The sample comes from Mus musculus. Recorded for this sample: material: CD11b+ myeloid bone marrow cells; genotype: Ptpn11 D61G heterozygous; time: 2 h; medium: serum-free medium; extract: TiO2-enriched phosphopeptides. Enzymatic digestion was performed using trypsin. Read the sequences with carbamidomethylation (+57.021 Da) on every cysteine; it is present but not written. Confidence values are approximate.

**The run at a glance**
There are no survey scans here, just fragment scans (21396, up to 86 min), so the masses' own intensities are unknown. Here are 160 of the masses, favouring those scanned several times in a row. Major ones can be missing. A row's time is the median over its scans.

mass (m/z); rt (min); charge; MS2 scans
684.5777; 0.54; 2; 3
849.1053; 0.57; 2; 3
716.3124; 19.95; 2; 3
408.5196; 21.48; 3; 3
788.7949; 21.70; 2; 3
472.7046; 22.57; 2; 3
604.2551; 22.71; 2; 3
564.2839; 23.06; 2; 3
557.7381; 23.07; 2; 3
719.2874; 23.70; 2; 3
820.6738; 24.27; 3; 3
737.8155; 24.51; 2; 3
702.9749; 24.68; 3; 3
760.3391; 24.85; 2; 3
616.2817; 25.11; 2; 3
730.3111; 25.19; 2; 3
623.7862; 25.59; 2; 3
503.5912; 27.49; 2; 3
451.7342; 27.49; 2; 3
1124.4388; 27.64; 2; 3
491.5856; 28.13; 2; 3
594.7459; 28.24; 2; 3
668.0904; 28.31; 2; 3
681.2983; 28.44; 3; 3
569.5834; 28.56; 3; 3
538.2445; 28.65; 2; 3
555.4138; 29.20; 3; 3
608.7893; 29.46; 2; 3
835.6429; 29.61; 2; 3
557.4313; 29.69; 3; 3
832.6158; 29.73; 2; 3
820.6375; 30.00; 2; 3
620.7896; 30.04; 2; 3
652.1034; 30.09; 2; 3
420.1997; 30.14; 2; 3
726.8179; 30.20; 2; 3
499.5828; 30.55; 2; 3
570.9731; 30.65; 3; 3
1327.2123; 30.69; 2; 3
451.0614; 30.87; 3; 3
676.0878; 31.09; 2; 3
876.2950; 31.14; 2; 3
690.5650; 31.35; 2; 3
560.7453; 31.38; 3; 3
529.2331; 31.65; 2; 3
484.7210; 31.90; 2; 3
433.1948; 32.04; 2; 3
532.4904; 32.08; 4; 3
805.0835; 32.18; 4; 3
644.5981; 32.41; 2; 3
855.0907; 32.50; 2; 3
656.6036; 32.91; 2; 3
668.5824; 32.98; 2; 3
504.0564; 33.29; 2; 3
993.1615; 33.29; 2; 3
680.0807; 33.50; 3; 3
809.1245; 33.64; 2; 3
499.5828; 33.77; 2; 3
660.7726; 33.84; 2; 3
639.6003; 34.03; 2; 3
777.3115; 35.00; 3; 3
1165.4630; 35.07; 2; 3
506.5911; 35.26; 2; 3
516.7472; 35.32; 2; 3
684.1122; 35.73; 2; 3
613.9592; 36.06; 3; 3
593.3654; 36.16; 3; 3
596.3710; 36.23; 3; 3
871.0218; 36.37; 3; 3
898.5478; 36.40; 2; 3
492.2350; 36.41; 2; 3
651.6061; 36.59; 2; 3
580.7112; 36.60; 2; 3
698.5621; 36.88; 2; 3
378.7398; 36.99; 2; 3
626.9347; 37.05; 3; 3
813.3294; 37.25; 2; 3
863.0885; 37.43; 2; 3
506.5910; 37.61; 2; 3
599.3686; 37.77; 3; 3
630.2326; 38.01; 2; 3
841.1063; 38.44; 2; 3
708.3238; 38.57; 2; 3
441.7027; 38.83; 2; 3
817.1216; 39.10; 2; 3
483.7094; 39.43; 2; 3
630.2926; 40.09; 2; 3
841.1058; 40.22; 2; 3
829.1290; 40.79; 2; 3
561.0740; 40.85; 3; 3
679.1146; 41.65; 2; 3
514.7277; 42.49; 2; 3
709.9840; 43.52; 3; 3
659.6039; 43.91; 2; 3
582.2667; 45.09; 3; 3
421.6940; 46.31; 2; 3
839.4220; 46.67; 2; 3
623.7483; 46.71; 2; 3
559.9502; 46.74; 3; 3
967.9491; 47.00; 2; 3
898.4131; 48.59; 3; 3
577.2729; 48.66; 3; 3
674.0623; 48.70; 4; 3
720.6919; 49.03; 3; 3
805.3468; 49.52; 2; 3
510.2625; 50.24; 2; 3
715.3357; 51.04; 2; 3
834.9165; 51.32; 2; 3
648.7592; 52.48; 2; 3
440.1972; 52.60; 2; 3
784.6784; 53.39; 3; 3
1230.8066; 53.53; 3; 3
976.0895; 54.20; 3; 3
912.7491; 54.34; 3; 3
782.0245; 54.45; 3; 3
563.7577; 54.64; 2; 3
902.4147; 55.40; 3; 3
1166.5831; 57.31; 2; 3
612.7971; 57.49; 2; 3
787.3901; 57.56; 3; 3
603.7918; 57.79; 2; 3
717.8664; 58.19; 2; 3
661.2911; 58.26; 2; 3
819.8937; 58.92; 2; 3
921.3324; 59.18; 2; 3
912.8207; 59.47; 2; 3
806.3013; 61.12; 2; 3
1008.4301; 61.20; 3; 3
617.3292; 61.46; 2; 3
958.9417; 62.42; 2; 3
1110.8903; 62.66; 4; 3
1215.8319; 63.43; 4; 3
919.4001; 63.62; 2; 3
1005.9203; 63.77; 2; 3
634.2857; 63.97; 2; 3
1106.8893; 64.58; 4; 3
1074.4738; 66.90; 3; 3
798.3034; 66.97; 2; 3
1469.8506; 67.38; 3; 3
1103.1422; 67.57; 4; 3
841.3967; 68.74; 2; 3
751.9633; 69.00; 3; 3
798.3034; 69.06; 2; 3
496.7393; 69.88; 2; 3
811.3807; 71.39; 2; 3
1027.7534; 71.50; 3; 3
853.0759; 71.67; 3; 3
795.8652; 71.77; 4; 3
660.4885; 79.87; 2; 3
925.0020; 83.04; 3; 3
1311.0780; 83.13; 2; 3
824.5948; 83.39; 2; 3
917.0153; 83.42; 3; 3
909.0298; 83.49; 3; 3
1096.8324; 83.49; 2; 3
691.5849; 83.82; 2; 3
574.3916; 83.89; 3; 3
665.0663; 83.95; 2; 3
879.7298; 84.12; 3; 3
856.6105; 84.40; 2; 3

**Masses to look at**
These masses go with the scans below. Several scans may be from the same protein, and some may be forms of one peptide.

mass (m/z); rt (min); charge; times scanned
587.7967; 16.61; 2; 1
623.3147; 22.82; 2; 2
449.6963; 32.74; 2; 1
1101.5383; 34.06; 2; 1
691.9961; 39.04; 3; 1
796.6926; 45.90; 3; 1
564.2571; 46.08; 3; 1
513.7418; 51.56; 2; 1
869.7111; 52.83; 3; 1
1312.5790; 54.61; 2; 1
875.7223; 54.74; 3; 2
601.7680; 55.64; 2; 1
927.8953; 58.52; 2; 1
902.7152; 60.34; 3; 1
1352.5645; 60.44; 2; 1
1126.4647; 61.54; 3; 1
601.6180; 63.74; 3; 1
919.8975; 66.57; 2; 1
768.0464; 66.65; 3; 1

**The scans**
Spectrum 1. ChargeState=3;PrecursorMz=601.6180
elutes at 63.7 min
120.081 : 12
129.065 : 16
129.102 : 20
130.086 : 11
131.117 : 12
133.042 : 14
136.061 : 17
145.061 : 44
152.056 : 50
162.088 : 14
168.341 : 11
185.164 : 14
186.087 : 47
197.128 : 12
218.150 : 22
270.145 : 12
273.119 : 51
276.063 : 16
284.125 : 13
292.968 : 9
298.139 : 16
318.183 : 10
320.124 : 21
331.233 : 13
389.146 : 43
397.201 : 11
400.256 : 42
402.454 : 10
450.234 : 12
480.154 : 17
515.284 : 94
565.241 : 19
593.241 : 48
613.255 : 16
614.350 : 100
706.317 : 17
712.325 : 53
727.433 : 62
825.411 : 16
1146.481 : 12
Putative peptide: LCDFGISGQLVDS(ph)IAK
Confidence: confident
Explained peaks: imm F (120.08); y1-H2O+ (129.10); y1-NH3+ (130.09); imm C(cam) (133.04); internal-SG (145.06); internal-GQ (186.09); y2+ (218.15); internal-SGQ (273.12); internal-CD (276.06); internal-FGI (318.18); internal-DFG (320.12); y3+ (331.23); b3+ (389.15); y4-H3PO4+ (400.26); internal-CDFG (480.15); y5-H3PO4+ (515.28); a5+ (565.24); b5+ (593.24); y5+ (613.26); y6-H3PO4+ (614.35); b6+ (706.32); y6+ (712.33); y7-H3PO4+ (727.43); y7+ (825.41)

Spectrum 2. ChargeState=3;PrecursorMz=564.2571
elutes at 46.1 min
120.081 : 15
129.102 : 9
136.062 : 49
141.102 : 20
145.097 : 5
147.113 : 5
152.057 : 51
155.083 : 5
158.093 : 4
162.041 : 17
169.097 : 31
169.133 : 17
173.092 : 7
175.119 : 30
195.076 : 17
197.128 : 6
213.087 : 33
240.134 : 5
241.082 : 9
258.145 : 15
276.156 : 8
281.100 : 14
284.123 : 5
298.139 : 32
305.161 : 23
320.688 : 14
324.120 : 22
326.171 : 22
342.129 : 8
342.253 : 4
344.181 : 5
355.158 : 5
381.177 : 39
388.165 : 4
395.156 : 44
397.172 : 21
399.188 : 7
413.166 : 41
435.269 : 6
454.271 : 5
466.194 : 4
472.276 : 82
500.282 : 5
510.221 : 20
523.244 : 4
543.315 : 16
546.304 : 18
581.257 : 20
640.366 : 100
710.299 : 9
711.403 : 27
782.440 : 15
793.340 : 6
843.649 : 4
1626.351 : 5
Putative peptide: (ac)-S(ph)ETAPAETAAPAPVEK
Confidence: likely
Also possible: (ac)-SET(ph)APAETAAPAPVEK [unlikely]
The fragments leave the site open.
Explained peaks, taking the likeliest candidate: y1-H2O+ (129.10); y1+ (147.11); internal-APA (240.13); b2-H3PO4+ (241.08); y2-H2O+ (258.15); y2+ (276.16); internal-PAE (298.14); y6++ (320.69); internal-PVE (326.17); b3-H3PO4+ (342.13); internal-ETAP (399.19); b4-H3PO4+ (413.17); y4+ (472.28); b5-H3PO4+ (510.22); y5+ (543.32); b6-H3PO4+ (581.26); y6+ (640.37); b7-H3PO4+ (710.30); y7+ (711.40); y8+ (782.44)

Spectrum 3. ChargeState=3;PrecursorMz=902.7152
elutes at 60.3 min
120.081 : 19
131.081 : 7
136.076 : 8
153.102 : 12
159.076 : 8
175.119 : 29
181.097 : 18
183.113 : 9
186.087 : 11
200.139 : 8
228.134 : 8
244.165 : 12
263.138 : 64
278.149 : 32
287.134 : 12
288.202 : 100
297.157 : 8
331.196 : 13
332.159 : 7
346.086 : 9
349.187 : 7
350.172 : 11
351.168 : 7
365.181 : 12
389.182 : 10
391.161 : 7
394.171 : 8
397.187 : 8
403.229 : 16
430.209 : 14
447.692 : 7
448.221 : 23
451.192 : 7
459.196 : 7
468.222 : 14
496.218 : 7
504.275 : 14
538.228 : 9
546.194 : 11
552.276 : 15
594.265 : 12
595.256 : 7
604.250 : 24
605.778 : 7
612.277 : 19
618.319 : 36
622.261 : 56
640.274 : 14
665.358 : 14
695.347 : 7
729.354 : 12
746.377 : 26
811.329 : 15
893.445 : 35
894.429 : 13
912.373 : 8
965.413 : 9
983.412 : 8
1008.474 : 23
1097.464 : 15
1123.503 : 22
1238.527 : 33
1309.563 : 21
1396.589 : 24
Putative peptide: T(ph)PPST(ph)PPATANLSADDDFQNTDLR isolated at M+2
Confidence: likely
Also possible: T(ph)PPS(ph)TPPATANLSADDDFQNTDLR isolated at M+2 [unlikely]
The fragments leave the site open.
Explained peaks, taking the likeliest candidate: imm F (120.08); internal-SA-CO (131.08); internal-SA (159.08); y1+ (175.12); b2-H3PO4+ (181.10); internal-AN (186.09); internal-NL-CO (200.14); internal-NL (228.13); b3-H3PO4+ (278.15); internal-TAN (287.13); y2+ (288.20); internal-DDD (346.09); b4-H3PO4+ (365.18); internal-DFQ (391.16); y3+ (403.23); y4+ (504.28); b5-H3PO4+ (546.19); internal-PPATAN (552.28); y5+ (618.32); y6-NH3+ (729.35); y6+ (746.38); b8-H3PO4+ (811.33); y7+ (893.45); b10-H3PO4+ (983.41); y8+ (1008.47); b11-H3PO4+ (1097.46); y9+ (1123.50); y10+ (1238.53); y11+ (1309.56); y12+ (1396.59)

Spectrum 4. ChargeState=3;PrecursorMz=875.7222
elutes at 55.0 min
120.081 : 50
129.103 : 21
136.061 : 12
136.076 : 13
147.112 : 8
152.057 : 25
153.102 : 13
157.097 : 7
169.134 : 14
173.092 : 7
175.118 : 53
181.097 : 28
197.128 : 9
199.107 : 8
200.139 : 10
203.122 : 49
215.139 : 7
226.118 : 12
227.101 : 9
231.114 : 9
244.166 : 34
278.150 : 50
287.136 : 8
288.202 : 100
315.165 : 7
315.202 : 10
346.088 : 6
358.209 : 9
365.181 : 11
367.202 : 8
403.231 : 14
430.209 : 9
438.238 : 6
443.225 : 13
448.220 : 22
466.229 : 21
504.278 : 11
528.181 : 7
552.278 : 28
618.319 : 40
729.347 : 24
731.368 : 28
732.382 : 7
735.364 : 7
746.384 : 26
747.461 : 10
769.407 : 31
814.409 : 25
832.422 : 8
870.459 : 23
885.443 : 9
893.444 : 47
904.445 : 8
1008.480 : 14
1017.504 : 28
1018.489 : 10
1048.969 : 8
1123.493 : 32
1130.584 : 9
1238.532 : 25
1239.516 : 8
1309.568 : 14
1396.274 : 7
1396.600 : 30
Putative peptide: TPPST(ph)PPATANLSADDDFQNTDLR isolated at M+1
Confidence: unlikely
Also possible: T(ph)PPSTPPATANLSADDDFQNTDLR isolated at M+1 [unlikely]; TPPS(ph)TPPATANLSADDDFQNTDLR isolated at M+1 [unlikely]; TPPSTPPAT(ph)ANLSADDDFQNTDLR isolated at M+1 [unlikely]
The fragments leave the site open.
Explained peaks, taking the likeliest candidate: imm F (120.08); internal-AT (173.09); y1+ (175.12); b2-H2O+ (181.10); b2+ (199.11); b3-H2O+ (278.15); internal-TAN (287.14); y2+ (288.20); internal-NLS (315.17); internal-DDD (346.09); b4-H2O+ (365.18); y3+ (403.23); internal-PPATA (438.24); b5-H3PO4+ (466.23); y4+ (504.28); internal-PPATAN (552.28); y5+ (618.32); y6-NH3+ (729.35); b8-H3PO4+ (731.37); y6+ (746.38); b9-H3PO4+ (832.42); y7+ (893.44); y8+ (1008.48); b11-H3PO4+ (1017.50); y9+ (1123.49); b12-H3PO4+ (1130.58); y10+ (1238.53); y11+ (1309.57); y12+ (1396.60)

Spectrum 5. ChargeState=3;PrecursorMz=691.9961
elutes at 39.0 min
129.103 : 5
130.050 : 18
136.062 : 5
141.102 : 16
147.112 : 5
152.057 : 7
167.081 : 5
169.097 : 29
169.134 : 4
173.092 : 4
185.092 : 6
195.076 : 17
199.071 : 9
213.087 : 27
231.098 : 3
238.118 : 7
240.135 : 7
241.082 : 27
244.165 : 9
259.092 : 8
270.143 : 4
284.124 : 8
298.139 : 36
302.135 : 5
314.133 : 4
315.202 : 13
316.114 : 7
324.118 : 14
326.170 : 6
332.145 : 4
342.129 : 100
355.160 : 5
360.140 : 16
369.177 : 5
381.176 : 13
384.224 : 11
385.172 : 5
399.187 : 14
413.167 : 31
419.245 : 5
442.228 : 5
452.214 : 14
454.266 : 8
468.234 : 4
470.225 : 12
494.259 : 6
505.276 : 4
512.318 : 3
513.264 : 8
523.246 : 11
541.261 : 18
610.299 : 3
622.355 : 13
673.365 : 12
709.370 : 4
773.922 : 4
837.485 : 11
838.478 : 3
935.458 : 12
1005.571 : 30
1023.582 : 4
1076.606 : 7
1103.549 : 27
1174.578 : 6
Putative peptide: (ac)-SETAPAETAAPAPVEKS(ph)PAK
Confidence: confident
Explained peaks: y1-H2O+ (129.10); b1+ (130.05); internal-AP-CO (141.10); y1+ (147.11); internal-AP (169.10); internal-TA (173.09); a2+ (231.10); internal-APA (240.14); b2-H2O+ (241.08); b2+ (259.09); internal-TAP (270.14); internal-ETA-H2O (284.12); internal-PAE (298.14); internal-ETA (302.14); y3+ (315.20); internal-PVE (326.17); a3+ (332.15); b3-H2O+ (342.13); b3+ (360.14); internal-APAE (369.18); y4-H3PO4+ (384.22); internal-ETAP (399.19); b4-H2O+ (413.17); y8-H3PO4++ (419.25); internal-PVEK (454.27); y8++ (468.23); internal-PAETA (470.23); internal-PAPVE (494.26); y5-H3PO4+ (512.32); internal-PAETAA (541.26); y5+ (610.30); internal-PAPVEK (622.36); y8-H3PO4+ (837.49); y8+ (935.46); y10-H3PO4+ (1005.57); y11-H3PO4+ (1076.61); y10+ (1103.55); y11+ (1174.58)

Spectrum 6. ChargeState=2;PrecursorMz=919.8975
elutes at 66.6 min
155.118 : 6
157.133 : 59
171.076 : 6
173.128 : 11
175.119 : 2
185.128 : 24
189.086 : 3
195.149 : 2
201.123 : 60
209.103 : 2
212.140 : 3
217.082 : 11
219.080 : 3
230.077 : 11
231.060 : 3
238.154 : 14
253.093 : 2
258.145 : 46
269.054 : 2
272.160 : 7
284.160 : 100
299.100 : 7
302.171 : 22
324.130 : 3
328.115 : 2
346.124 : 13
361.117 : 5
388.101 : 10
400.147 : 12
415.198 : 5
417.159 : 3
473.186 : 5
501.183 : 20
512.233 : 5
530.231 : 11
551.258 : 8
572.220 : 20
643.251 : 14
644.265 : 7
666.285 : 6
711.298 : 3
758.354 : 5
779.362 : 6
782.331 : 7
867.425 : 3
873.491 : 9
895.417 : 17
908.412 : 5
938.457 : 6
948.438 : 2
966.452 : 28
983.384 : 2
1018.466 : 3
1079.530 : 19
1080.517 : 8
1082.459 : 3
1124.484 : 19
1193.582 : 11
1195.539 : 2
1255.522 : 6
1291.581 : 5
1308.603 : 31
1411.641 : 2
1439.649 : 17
Putative peptide: AISEELDHALNDMTS(ph)I
Confidence: confident
Explained peaks: a2+ (157.13); b2+ (185.13); internal-SE-CO (189.09); y2-H3PO4+ (201.12); internal-HA (209.10); internal-SE (217.08); internal-ND (230.08); internal-DH (253.09); internal-TS(ph) (269.05); b3+ (272.16); y2+ (299.10); y3-H3PO4+ (302.17); internal-DHA (324.13); internal-SEE-H2O (328.12); internal-SEE (346.12); internal-NDM (361.12); y3+ (400.15); b5-H2O+ (512.23); b7+ (758.35); b8+ (895.42); a9+ (938.46); b9-H2O+ (948.44); b9+ (966.45); b10+ (1079.53); b11+ (1193.58); b12-NH3+ (1291.58); b12+ (1308.60); a13+ (1411.64); b13+ (1439.65)

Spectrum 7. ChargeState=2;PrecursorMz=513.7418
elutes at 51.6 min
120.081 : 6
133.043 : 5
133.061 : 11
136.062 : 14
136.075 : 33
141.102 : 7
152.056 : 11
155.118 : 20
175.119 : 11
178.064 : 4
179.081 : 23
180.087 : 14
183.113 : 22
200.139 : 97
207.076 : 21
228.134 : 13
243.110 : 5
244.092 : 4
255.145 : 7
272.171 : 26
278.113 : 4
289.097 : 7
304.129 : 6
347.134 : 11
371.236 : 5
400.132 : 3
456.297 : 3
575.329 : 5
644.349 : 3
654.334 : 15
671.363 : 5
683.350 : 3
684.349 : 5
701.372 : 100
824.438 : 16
Putative peptide: NIGS(ph)GFVPR
Confidence: confident
Explained peaks: imm F (120.08); y1+ (175.12); a2+ (200.14); b2+ (228.13); y2-NH3+ (255.15); y2+ (272.17); y3+ (371.24); y5+ (575.33); y6-H3PO4+ (644.35); y7-H3PO4+ (701.37)

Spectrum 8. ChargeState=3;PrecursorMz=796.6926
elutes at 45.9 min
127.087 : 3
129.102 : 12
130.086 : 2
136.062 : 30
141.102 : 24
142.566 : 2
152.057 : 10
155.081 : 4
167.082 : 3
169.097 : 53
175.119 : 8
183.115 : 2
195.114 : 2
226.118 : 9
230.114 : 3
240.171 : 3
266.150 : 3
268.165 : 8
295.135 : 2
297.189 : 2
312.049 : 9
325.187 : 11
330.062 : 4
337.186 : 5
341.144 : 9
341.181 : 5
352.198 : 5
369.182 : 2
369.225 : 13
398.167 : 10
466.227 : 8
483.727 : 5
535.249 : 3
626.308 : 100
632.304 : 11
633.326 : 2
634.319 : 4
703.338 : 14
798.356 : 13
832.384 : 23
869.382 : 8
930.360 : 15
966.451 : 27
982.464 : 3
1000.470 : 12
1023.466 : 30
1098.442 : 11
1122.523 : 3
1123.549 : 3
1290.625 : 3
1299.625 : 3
Putative peptide: APES(ph)PPAAEPAPAVGPAGDPCPPR
Confidence: confident
Explained peaks: internal-GP-CO (127.09); a2+ (141.10); internal-GP (155.08); b2+ (169.10); y1+ (175.12); internal-PP (195.11); internal-GPA (226.12); internal-PPA (266.15); internal-PAV (268.17); internal-PAVG (325.19); internal-PPAA (337.19); internal-PAGD (341.14); y3-NH3+ (352.20); y3+ (369.23); internal-PPAAE (466.23); y9++ (483.73); y5+ (626.31); b7-H3PO4+ (632.30); b8-H3PO4+ (703.34); y7+ (798.36); b9-H3PO4+ (832.38); b9+ (930.36); y9+ (966.45); b11-H3PO4+ (1000.47); y10+ (1023.47); b11+ (1098.44); y13+ (1290.63)

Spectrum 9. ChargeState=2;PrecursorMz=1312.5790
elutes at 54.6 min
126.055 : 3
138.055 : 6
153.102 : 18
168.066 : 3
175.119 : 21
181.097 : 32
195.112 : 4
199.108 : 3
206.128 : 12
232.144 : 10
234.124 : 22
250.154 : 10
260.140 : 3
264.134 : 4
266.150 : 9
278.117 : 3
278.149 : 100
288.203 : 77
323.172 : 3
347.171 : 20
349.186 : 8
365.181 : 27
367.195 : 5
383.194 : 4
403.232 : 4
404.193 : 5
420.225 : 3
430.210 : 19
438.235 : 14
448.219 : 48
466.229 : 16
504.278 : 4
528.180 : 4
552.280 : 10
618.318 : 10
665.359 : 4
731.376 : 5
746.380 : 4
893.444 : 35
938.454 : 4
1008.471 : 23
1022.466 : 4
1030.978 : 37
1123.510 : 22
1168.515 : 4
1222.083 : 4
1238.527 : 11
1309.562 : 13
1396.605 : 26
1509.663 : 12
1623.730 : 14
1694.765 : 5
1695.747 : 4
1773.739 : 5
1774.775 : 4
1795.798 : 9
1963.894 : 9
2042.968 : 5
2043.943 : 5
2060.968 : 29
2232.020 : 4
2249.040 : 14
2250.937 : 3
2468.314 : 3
Putative peptide: T(ph)PPSTPPATANLSADDDFQNTDLR
Confidence: likely
Also possible: TPPST(ph)PPATANLSADDDFQNTDLR [unlikely]
The fragments leave the site open.
Explained peaks, taking the likeliest candidate: y1+ (175.12); b2-H3PO4+ (181.10); internal-PP (195.11); internal-TP (199.11); internal-PPA (266.15); b3-H3PO4+ (278.15); y2+ (288.20); b4-H3PO4+ (365.18); internal-TPPA (367.20); internal-PPST (383.19); y3+ (403.23); internal-PPATA (438.24); b5-H3PO4+ (466.23); y4+ (504.28); internal-PPATAN (552.28); y5+ (618.32); b8-H3PO4+ (731.38); y6+ (746.38); y7+ (893.44); y8+ (1008.47); y19-NH3++ (1022.47); y19++ (1030.98); y9+ (1123.51); y23++ (1222.08); y10+ (1238.53); y11+ (1309.56); y12+ (1396.61); y13+ (1509.66); y14+ (1623.73); y15+ (1694.77); y16+ (1795.80); y18+ (1963.89); y19-H2O+ (2042.97); y19-NH3+ (2043.94); y19+ (2060.97); y21-NH3+ (2232.02); y21+ (2249.04)

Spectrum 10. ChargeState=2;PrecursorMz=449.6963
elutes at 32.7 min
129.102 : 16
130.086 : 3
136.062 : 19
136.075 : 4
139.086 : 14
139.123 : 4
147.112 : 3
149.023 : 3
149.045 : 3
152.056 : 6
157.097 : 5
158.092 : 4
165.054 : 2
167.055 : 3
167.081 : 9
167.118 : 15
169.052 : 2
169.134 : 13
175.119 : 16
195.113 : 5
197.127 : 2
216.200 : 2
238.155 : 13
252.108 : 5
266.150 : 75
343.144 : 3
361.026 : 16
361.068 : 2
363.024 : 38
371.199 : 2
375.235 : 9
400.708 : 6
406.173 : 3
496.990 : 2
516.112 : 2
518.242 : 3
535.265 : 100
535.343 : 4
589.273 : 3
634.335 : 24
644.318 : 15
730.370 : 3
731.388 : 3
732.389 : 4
Putative peptide: S(ph)PVCSLR
Confidence: confident
Explained peaks: y1-NH3+ (158.09); b2-H3PO4+ (167.08); internal-PV-CO (169.13); y1+ (175.12); internal-PV (197.13); b3-H3PO4+ (266.15); y3+ (375.24); precursor-H3PO4++ (400.71); y4-NH3+ (518.24); y4+ (535.27); y5+ (634.34); y6+ (731.39)

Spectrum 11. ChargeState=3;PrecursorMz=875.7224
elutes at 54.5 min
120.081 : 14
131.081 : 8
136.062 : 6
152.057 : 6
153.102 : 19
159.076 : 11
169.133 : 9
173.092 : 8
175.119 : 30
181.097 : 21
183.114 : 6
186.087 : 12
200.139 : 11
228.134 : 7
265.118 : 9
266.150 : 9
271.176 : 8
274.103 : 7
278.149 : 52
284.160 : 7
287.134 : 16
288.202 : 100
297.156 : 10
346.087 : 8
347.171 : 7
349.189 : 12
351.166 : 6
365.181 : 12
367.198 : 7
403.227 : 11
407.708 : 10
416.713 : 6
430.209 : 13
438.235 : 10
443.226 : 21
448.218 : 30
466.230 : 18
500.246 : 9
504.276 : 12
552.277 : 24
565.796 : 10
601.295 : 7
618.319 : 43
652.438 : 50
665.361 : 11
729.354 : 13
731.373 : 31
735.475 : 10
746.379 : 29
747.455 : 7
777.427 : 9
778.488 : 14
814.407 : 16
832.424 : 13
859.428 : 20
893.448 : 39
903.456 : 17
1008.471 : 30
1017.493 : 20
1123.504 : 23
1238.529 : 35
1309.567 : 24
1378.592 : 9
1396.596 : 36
Putative peptide: T(ph)PPSTPPATANLSADDDFQNTDLR isolated at M+1
Confidence: likely
Also possible: TPPST(ph)PPATANLSADDDFQNTDLR isolated at M+1 [unlikely]; TPPS(ph)TPPATANLSADDDFQNTDLR isolated at M+1 [unlikely]
The fragments leave the site open.
Explained peaks, taking the likeliest candidate: imm F (120.08); internal-SA-CO (131.08); internal-SA (159.08); internal-AT (173.09); y1+ (175.12); b2-H3PO4+ (181.10); internal-AN (186.09); internal-NL-CO (200.14); internal-NL (228.13); internal-PPA (266.15); y2-NH3+ (271.18); internal-SAD (274.10); b3-H3PO4+ (278.15); internal-TAN (287.13); y2+ (288.20); internal-DDD (346.09); b4-H3PO4+ (365.18); internal-TPPA (367.20); y3+ (403.23); internal-PPATA (438.24); b5-H3PO4+ (466.23); y4+ (504.28); internal-PPATAN (552.28); y5-NH3+ (601.30); y5+ (618.32); y6-NH3+ (729.35); b8-H3PO4+ (731.37); y6+ (746.38); b9-H3PO4+ (832.42); y7+ (893.45); b10-H3PO4+ (903.46); y8+ (1008.47); b11-H3PO4+ (1017.49); y9+ (1123.50); y10+ (1238.53); y11+ (1309.57); y12-H2O+ (1378.59); y12+ (1396.60)

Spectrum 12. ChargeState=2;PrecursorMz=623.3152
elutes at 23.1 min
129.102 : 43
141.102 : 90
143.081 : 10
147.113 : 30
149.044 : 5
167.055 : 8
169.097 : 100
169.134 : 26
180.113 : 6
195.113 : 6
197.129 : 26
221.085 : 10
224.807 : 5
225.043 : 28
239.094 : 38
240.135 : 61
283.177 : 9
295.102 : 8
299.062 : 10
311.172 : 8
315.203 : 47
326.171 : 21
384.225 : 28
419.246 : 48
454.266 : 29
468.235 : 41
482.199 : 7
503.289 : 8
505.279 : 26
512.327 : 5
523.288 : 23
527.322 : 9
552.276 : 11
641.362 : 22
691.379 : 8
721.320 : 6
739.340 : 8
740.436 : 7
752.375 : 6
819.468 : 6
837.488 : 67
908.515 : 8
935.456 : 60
Relative to scan 5, the neutral mass is about 828.35 Da lighter. Shared peaks include scan 5's y1+, y3+, y8+ and y8++.
Putative peptide: AAPAPVEKS(ph)PAK
Confidence: confident
Explained peaks: y1-H2O+ (129.10); internal-AP-CO (141.10); b2+ (143.08); y1+ (147.11); internal-AP (169.10); internal-PV-CO (169.13); internal-PV (197.13); b3+ (240.14); a4+ (283.18); b4+ (311.17); y3+ (315.20); internal-PVE (326.17); y4-H3PO4+ (384.23); y8-H3PO4++ (419.25); internal-PVEK (454.27); y8++ (468.24); y4+ (482.20); y10-H3PO4++ (503.29); y5-H3PO4+ (512.33); y10++ (552.28); y6-H3PO4+ (641.36); y6-H2O+ (721.32); y6+ (739.34); y7-H3PO4+ (740.44); y8-H3PO4+ (837.49); y9-H3PO4+ (908.52); y8+ (935.46)

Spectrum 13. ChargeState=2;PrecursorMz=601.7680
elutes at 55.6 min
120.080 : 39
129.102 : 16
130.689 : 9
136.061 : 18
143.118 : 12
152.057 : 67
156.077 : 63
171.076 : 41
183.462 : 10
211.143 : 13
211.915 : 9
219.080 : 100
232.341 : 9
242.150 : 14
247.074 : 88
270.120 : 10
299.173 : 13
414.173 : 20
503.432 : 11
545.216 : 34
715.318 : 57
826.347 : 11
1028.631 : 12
Putative peptide: DMLQGIMGSNH
Confidence: confident
Explained peaks: y1+ (156.08); a2+ (219.08); internal-LQ (242.15); b2+ (247.07); y2+ (270.12); internal-LQG (299.17); y4+ (414.17); y5+ (545.22); y7+ (715.32); y8-NH3+ (826.35)

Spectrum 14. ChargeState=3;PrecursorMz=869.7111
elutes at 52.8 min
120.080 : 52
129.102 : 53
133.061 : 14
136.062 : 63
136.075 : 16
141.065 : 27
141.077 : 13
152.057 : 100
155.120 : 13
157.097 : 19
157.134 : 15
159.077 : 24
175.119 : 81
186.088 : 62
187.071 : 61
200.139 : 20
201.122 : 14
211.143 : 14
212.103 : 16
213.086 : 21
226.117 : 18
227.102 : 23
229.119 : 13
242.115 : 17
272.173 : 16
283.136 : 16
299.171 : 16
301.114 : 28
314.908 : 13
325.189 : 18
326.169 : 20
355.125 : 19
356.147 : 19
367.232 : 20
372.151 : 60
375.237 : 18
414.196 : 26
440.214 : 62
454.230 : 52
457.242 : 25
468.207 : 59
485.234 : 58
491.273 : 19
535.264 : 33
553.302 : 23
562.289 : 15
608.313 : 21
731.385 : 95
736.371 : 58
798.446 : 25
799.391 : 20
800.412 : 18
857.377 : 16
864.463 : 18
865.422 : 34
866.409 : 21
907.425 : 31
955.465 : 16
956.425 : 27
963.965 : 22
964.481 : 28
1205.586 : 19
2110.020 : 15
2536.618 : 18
Relative to scan 10, this peptide measures about 1708.73 Da heavier. Shared peaks include that scan's y1+, y3+, y4+ and y6+.
Putative peptide: ADANLLT(ph)DTGTESSPRS(ph)PVCSLR
Confidence: possible
Also possible: ADANLLTDTGTESS(ph)PRS(ph)PVCSLR [unlikely]; ADANLLTDTGTES(ph)SPRS(ph)PVCSLR [unlikely]; ADANLLT(ph)DTGTESS(ph)PRSPVCSLR [unlikely]
The fragments leave the site open.
Explained peaks, taking the likeliest candidate: a2+ (159.08); y1+ (175.12); b2+ (187.07); internal-ANL (299.17); internal-DAN (301.11); b4-NH3+ (355.13); b4+ (372.15); y3+ (375.24); internal-DANL (414.20); a5+ (457.24); b5-NH3+ (468.21); b5+ (485.23); y4+ (535.26); y6+ (731.39); y7-H3PO4+ (800.41); y15++ (857.38)

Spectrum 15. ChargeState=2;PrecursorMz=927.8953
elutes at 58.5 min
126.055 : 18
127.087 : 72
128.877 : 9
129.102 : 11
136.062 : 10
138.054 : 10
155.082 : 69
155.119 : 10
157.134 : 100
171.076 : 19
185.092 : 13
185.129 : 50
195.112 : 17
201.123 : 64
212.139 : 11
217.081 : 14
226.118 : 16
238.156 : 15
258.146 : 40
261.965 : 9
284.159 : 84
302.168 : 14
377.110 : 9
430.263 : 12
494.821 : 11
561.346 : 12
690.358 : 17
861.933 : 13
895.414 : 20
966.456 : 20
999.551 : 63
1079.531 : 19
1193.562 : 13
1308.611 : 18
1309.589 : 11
Compared with scan 6, this peptide measures about 16.00 Da heavier. The peaks in common include scan 6's b2+, b8+, b9+, b10+, b11+ and b12+.
Putative peptide: AISEELDHALNDM(ox)TS(ph)I
Confidence: probable
Also possible: AISEELDHALNDM(ox)T(ph)SI [unlikely]
The fragments leave the site open.
Explained peaks, taking the likeliest candidate: a2+ (157.13); b2+ (185.13); y2-H3PO4+ (201.12); y3-H3PO4+ (302.17); internal-NDM(ox) (377.11); b8+ (895.41); b9+ (966.46); b10+ (1079.53); b11+ (1193.56); b12+ (1308.61)

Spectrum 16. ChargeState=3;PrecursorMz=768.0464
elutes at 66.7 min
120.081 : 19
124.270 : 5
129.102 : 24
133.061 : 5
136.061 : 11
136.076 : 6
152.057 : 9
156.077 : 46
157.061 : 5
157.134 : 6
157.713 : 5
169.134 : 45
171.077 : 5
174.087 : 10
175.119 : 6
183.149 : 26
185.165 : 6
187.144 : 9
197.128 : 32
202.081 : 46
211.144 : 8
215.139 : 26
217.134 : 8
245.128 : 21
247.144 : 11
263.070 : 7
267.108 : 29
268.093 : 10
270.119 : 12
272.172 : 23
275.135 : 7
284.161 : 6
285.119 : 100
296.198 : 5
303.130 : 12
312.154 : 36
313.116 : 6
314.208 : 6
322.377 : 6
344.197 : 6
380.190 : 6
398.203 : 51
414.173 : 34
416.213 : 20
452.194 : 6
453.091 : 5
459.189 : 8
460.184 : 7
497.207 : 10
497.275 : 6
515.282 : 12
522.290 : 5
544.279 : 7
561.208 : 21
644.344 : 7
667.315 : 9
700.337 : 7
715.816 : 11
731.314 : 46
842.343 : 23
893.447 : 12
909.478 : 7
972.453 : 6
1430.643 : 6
Against scan 13, this peptide measures about 1099.60 Da heavier. The peaks in common include that scan's y1+, y2+ and y4+.
Putative peptide: NSTIVFPLPVDM(ox)LQGIM(ox)GSNH
Confidence: confident
Explained peaks: imm F (120.08); y1+ (156.08); internal-PV-CO (169.13); a2+ (174.09); internal-PL-CO (183.15); internal-TI-CO (187.14); internal-PV (197.13); b2+ (202.08); internal-PL (211.14); internal-TI (215.14); internal-FP-CO (217.13); internal-FP (245.13); internal-VF (247.14); internal-DM(ox) (263.07); y2+ (270.12); a3+ (275.14); b3-H2O+ (285.12); internal-TIV-H2O (296.20); b3+ (303.13); internal-PVD (312.15); internal-TIV (314.21); internal-VFP (344.20); b4-H2O+ (398.20); y4+ (414.17); b4+ (416.21); internal-PVDM(ox) (459.19); y5-CH4SO+ (497.21); b5-H2O+ (497.28); b5+ (515.28); internal-PLPVD (522.29); y5+ (561.21); b6-H2O+ (644.34); y7-CH4SO+ (667.32); internal-PVDM(ox)LQ (700.34); y7+ (731.31); y8-NH3+ (842.34); y9+ (972.45); y13+ (1430.64)

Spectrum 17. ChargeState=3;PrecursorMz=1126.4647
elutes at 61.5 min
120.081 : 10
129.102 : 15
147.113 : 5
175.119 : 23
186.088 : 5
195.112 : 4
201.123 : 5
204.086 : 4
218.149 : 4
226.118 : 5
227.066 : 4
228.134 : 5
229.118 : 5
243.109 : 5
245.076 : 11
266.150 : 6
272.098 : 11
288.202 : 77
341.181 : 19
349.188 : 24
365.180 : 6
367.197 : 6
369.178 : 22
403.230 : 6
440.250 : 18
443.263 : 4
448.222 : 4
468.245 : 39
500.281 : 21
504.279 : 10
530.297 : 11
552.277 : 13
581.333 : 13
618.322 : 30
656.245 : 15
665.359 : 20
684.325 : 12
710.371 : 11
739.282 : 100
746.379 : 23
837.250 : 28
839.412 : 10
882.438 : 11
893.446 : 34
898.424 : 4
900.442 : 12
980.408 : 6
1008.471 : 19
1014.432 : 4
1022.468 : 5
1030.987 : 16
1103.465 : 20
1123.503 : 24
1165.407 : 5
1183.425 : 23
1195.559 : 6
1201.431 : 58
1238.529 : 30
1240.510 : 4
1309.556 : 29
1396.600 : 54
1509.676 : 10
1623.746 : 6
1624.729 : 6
Putative peptide: CDGS(ph)PRTPPST(ph)PPATANLSADDDFQNTDLR isolated at M+1
Confidence: unlikely
Also possible: CDGS(ph)PRT(ph)PPSTPPATANLSADDDFQNTDLR isolated at M+1 [unlikely]; CDGSPRT(ph)PPST(ph)PPATANLSADDDFQNTDLR isolated at M+1 [unlikely]; CDGS(ph)PRTPPS(ph)TPPATANLSADDDFQNTDLR isolated at M+1 [unlikely]
The fragments leave the site open.
Explained peaks, taking the likeliest candidate: imm F (120.08); y1+ (175.12); internal-AN (186.09); internal-PP (195.11); internal-LS (201.12); internal-NL (228.13); internal-DL (229.12); internal-QN (243.11); internal-PPA (266.15); y2+ (288.20); internal-PATA (341.18); y6-NH3++ (365.18); internal-PPAT (367.20); y3+ (403.23); y4+ (504.28); internal-PPATAN (552.28); y5+ (618.32); y6+ (746.38); b7-NH3+ (837.25); y7+ (893.45); y8+ (1008.47); y19-NH3++ (1022.47); y19++ (1030.99); y9+ (1123.50); y10+ (1238.53); y11+ (1309.56); y12+ (1396.60); y13+ (1509.68); y14+ (1623.75)

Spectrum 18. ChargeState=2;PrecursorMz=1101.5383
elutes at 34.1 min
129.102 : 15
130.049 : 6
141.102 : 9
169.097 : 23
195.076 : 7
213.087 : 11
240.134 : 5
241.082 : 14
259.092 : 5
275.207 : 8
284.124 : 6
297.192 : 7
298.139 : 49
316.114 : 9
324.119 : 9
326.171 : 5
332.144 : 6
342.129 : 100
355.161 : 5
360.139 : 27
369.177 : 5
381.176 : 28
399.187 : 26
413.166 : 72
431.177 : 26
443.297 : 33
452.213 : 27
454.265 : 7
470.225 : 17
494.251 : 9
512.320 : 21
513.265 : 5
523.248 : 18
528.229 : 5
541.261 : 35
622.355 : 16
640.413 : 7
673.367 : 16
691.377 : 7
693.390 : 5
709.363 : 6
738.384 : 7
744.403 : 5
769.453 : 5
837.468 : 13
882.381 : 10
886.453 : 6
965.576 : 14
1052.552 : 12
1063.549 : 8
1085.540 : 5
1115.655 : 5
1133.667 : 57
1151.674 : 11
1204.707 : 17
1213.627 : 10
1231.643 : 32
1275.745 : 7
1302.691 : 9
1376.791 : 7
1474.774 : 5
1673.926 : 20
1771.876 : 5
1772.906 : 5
Relative to scan 5, the neutral mass is about 128.10 Da heavier. The peaks in common include scan 5's b1+, b2+ and b3+. Shifted by that mass: scan 5's y1+ to 275.21 (y2+ here), y3+ to 443.30 (y4+ here), y5+ to 738.38 (y6+ here), y8+ to 1063.55 (y9+ here), y10+ to 1231.64 (y11+ here).
Putative peptide: (ac)-SETAPAETAAPAPVEKS(ph)PAKK
Confidence: confident
Explained peaks: y1-H2O+ (129.10); b1+ (130.05); internal-AP-CO (141.10); internal-AP (169.10); internal-APA (240.13); b2-H2O+ (241.08); b2+ (259.09); y2+ (275.21); internal-PAK (297.19); internal-PAE (298.14); internal-PVE (326.17); a3+ (332.14); b3-H2O+ (342.13); b3+ (360.14); internal-APAE (369.18); internal-ETAP (399.19); b4-H2O+ (413.17); b4+ (431.18); y4+ (443.30); internal-PVEK (454.27); internal-PAETA (470.23); y5-H3PO4+ (512.32); b5+ (528.23); internal-PAETAA (541.26); internal-PAPVEK (622.36); y6-H3PO4+ (640.41); y6+ (738.38); y7-H3PO4+ (769.45); y17-H3PO4++ (837.47); b9-H2O+ (882.38); y17++ (886.45); y9-H3PO4+ (965.58); precursor-H3PO4++ (1052.55); y9+ (1063.55); y11-H3PO4+ (1133.67); y12-H3PO4+ (1204.71); y11-H2O+ (1213.63); y11+ (1231.64); y13-H3PO4+ (1275.75); y12+ (1302.69); y14-H3PO4+ (1376.79); y14+ (1474.77); y17-H3PO4+ (1673.93)

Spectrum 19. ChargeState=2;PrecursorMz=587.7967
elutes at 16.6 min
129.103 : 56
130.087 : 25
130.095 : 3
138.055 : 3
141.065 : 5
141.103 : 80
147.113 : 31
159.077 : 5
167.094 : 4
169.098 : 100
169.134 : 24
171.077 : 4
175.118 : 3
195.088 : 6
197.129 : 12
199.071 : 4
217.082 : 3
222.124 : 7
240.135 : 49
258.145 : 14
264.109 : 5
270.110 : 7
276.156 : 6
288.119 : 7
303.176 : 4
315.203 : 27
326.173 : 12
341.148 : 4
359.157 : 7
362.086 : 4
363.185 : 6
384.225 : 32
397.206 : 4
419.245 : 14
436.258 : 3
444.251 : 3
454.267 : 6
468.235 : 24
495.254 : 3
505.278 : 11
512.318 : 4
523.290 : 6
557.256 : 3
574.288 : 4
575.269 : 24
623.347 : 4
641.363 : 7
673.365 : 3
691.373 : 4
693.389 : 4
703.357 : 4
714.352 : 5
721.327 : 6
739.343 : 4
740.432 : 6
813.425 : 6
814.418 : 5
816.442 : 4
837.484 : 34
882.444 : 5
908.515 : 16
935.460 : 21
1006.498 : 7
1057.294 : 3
Against scan 12, this peptide measures about 71.04 Da lighter. Recurring here: scan 12's y1+, y3+, y6+, y8+ and y8++. Shifted by that mass: scan 12's b3+ to 169.10 (b2+ here), b4+ to 240.14 (b3+ here).
Putative peptide: APAPVEKS(ph)PAK
Confidence: confident
Explained peaks: y1-H2O+ (129.10); y1-NH3+ (130.09); a2+ (141.10); y1+ (147.11); b2+ (169.10); internal-PV-CO (169.13); internal-PV (197.13); b3-H2O+ (222.12); b3+ (240.14); internal-EK (258.15); y3+ (315.20); internal-PVE (326.17); y4-H3PO4+ (384.23); internal-APVE (397.21); y8-H3PO4++ (419.25); b5+ (436.26); internal-PVEK (454.27); y8++ (468.24); y5-H3PO4+ (512.32); y6-H3PO4+ (641.36); b7+ (693.39); y6-H2O+ (721.33); y6+ (739.34); y7-H3PO4+ (740.43); y8-H3PO4+ (837.48); y9-H3PO4+ (908.52); y8+ (935.46); y9+ (1006.50)

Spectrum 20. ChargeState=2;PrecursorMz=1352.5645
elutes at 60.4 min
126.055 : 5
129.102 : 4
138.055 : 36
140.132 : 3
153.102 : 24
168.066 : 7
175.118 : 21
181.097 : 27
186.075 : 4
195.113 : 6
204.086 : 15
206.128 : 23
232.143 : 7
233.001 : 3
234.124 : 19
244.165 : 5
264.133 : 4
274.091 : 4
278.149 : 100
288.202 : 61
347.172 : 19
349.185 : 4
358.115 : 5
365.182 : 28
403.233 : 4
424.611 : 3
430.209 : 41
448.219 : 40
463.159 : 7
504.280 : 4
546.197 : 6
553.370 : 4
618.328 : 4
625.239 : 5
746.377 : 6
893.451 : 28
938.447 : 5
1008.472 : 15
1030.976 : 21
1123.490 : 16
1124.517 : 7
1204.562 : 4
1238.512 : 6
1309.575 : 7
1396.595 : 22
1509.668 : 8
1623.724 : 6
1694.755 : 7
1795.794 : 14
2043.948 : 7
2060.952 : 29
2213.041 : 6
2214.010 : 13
Putative peptide: T(ph)PPST(ph)PPATANLSADDDFQNTDLR
Confidence: probable
Explained peaks: y1+ (175.12); b2-H3PO4+ (181.10); internal-PP (195.11); b3-H3PO4+ (278.15); y2+ (288.20); b3-H2O+ (358.12); b4-H3PO4+ (365.18); y3+ (403.23); b4+ (463.16); y4+ (504.28); b5-H3PO4+ (546.20); y5+ (618.33); y6+ (746.38); y7+ (893.45); y8+ (1008.47); y19++ (1030.98); y9+ (1123.49); y10+ (1238.51); y11+ (1309.58); y12+ (1396.60); y13+ (1509.67); y14+ (1623.72); y15+ (1694.76); y16+ (1795.79); y19-NH3+ (2043.95); y19+ (2060.95)

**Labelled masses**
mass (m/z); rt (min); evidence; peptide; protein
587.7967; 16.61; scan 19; APAPVEKS(ph)PAK; H1-5
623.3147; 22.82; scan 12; AAPAPVEKS(ph)PAK; H1-5
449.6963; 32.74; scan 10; S(ph)PVCSLR; Exosc5
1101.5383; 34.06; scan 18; (ac)-SETAPAETAAPAPVEKS(ph)PAKK; H1-5
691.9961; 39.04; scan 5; (ac)-SETAPAETAAPAPVEKS(ph)PAK; H1-5
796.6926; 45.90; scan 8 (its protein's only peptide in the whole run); APES(ph)PPAAEPAPAVGPAGDPCPPR; Polr2m (rests on one peptide)
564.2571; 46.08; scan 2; (ac)-S(ph)ETAPAETAAPAPVEK (site uncertain); H1-5
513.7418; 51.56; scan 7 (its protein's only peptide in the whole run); NIGS(ph)GFVPR; Map3k8 (rests on one peptide)
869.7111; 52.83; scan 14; ADANLLT(ph)DTGTESSPRS(ph)PVCSLR (uncertain); Exosc5, if the peptide is right
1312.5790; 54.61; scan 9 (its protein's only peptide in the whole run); T(ph)PPSTPPATANLSADDDFQNTDLR (site uncertain); Samhd1 (rests on one peptide)
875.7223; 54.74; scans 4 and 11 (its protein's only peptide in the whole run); T(ph)PPSTPPATANLSADDDFQNTDLR isolated at M+1 (site uncertain); Samhd1 (rests on one peptide)
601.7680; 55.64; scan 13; DMLQGIMGSNH; Stom
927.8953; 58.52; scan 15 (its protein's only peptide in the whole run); AISEELDHALNDM(ox)TS(ph)I (site uncertain); Tpm1 (rests on one peptide)
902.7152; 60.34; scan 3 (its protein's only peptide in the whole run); T(ph)PPST(ph)PPATANLSADDDFQNTDLR isolated at M+2 (site uncertain); Samhd1 (rests on one peptide)
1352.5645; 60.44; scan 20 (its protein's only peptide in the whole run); T(ph)PPST(ph)PPATANLSADDDFQNTDLR; Samhd1 (rests on one peptide)
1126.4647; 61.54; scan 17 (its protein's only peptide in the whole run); CDGS(ph)PRTPPST(ph)PPATANLSADDDFQNTDLR isolated at M+1 (only a guess); Samhd1, if the peptide is right (rests on one peptide)
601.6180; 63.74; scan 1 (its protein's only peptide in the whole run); LCDFGISGQLVDS(ph)IAK; Map2k4 (rests on one peptide)
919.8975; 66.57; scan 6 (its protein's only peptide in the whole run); AISEELDHALNDMTS(ph)I; Tpm1 (rests on one peptide)
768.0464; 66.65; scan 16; NSTIVFPLPVDM(ox)LQGIM(ox)GSNH; Stom

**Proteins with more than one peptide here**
- Scans 2, 5, 12, 18 and 19: 5 peptides of Histone H1.5 (H1-5, P43276). These scans cover residues 2-22 of its 223 residues.
- Scans 13 and 16: 2 peptides of Stomatin (Stom, P54116). These scans cover residues 264-284 of its 284 residues.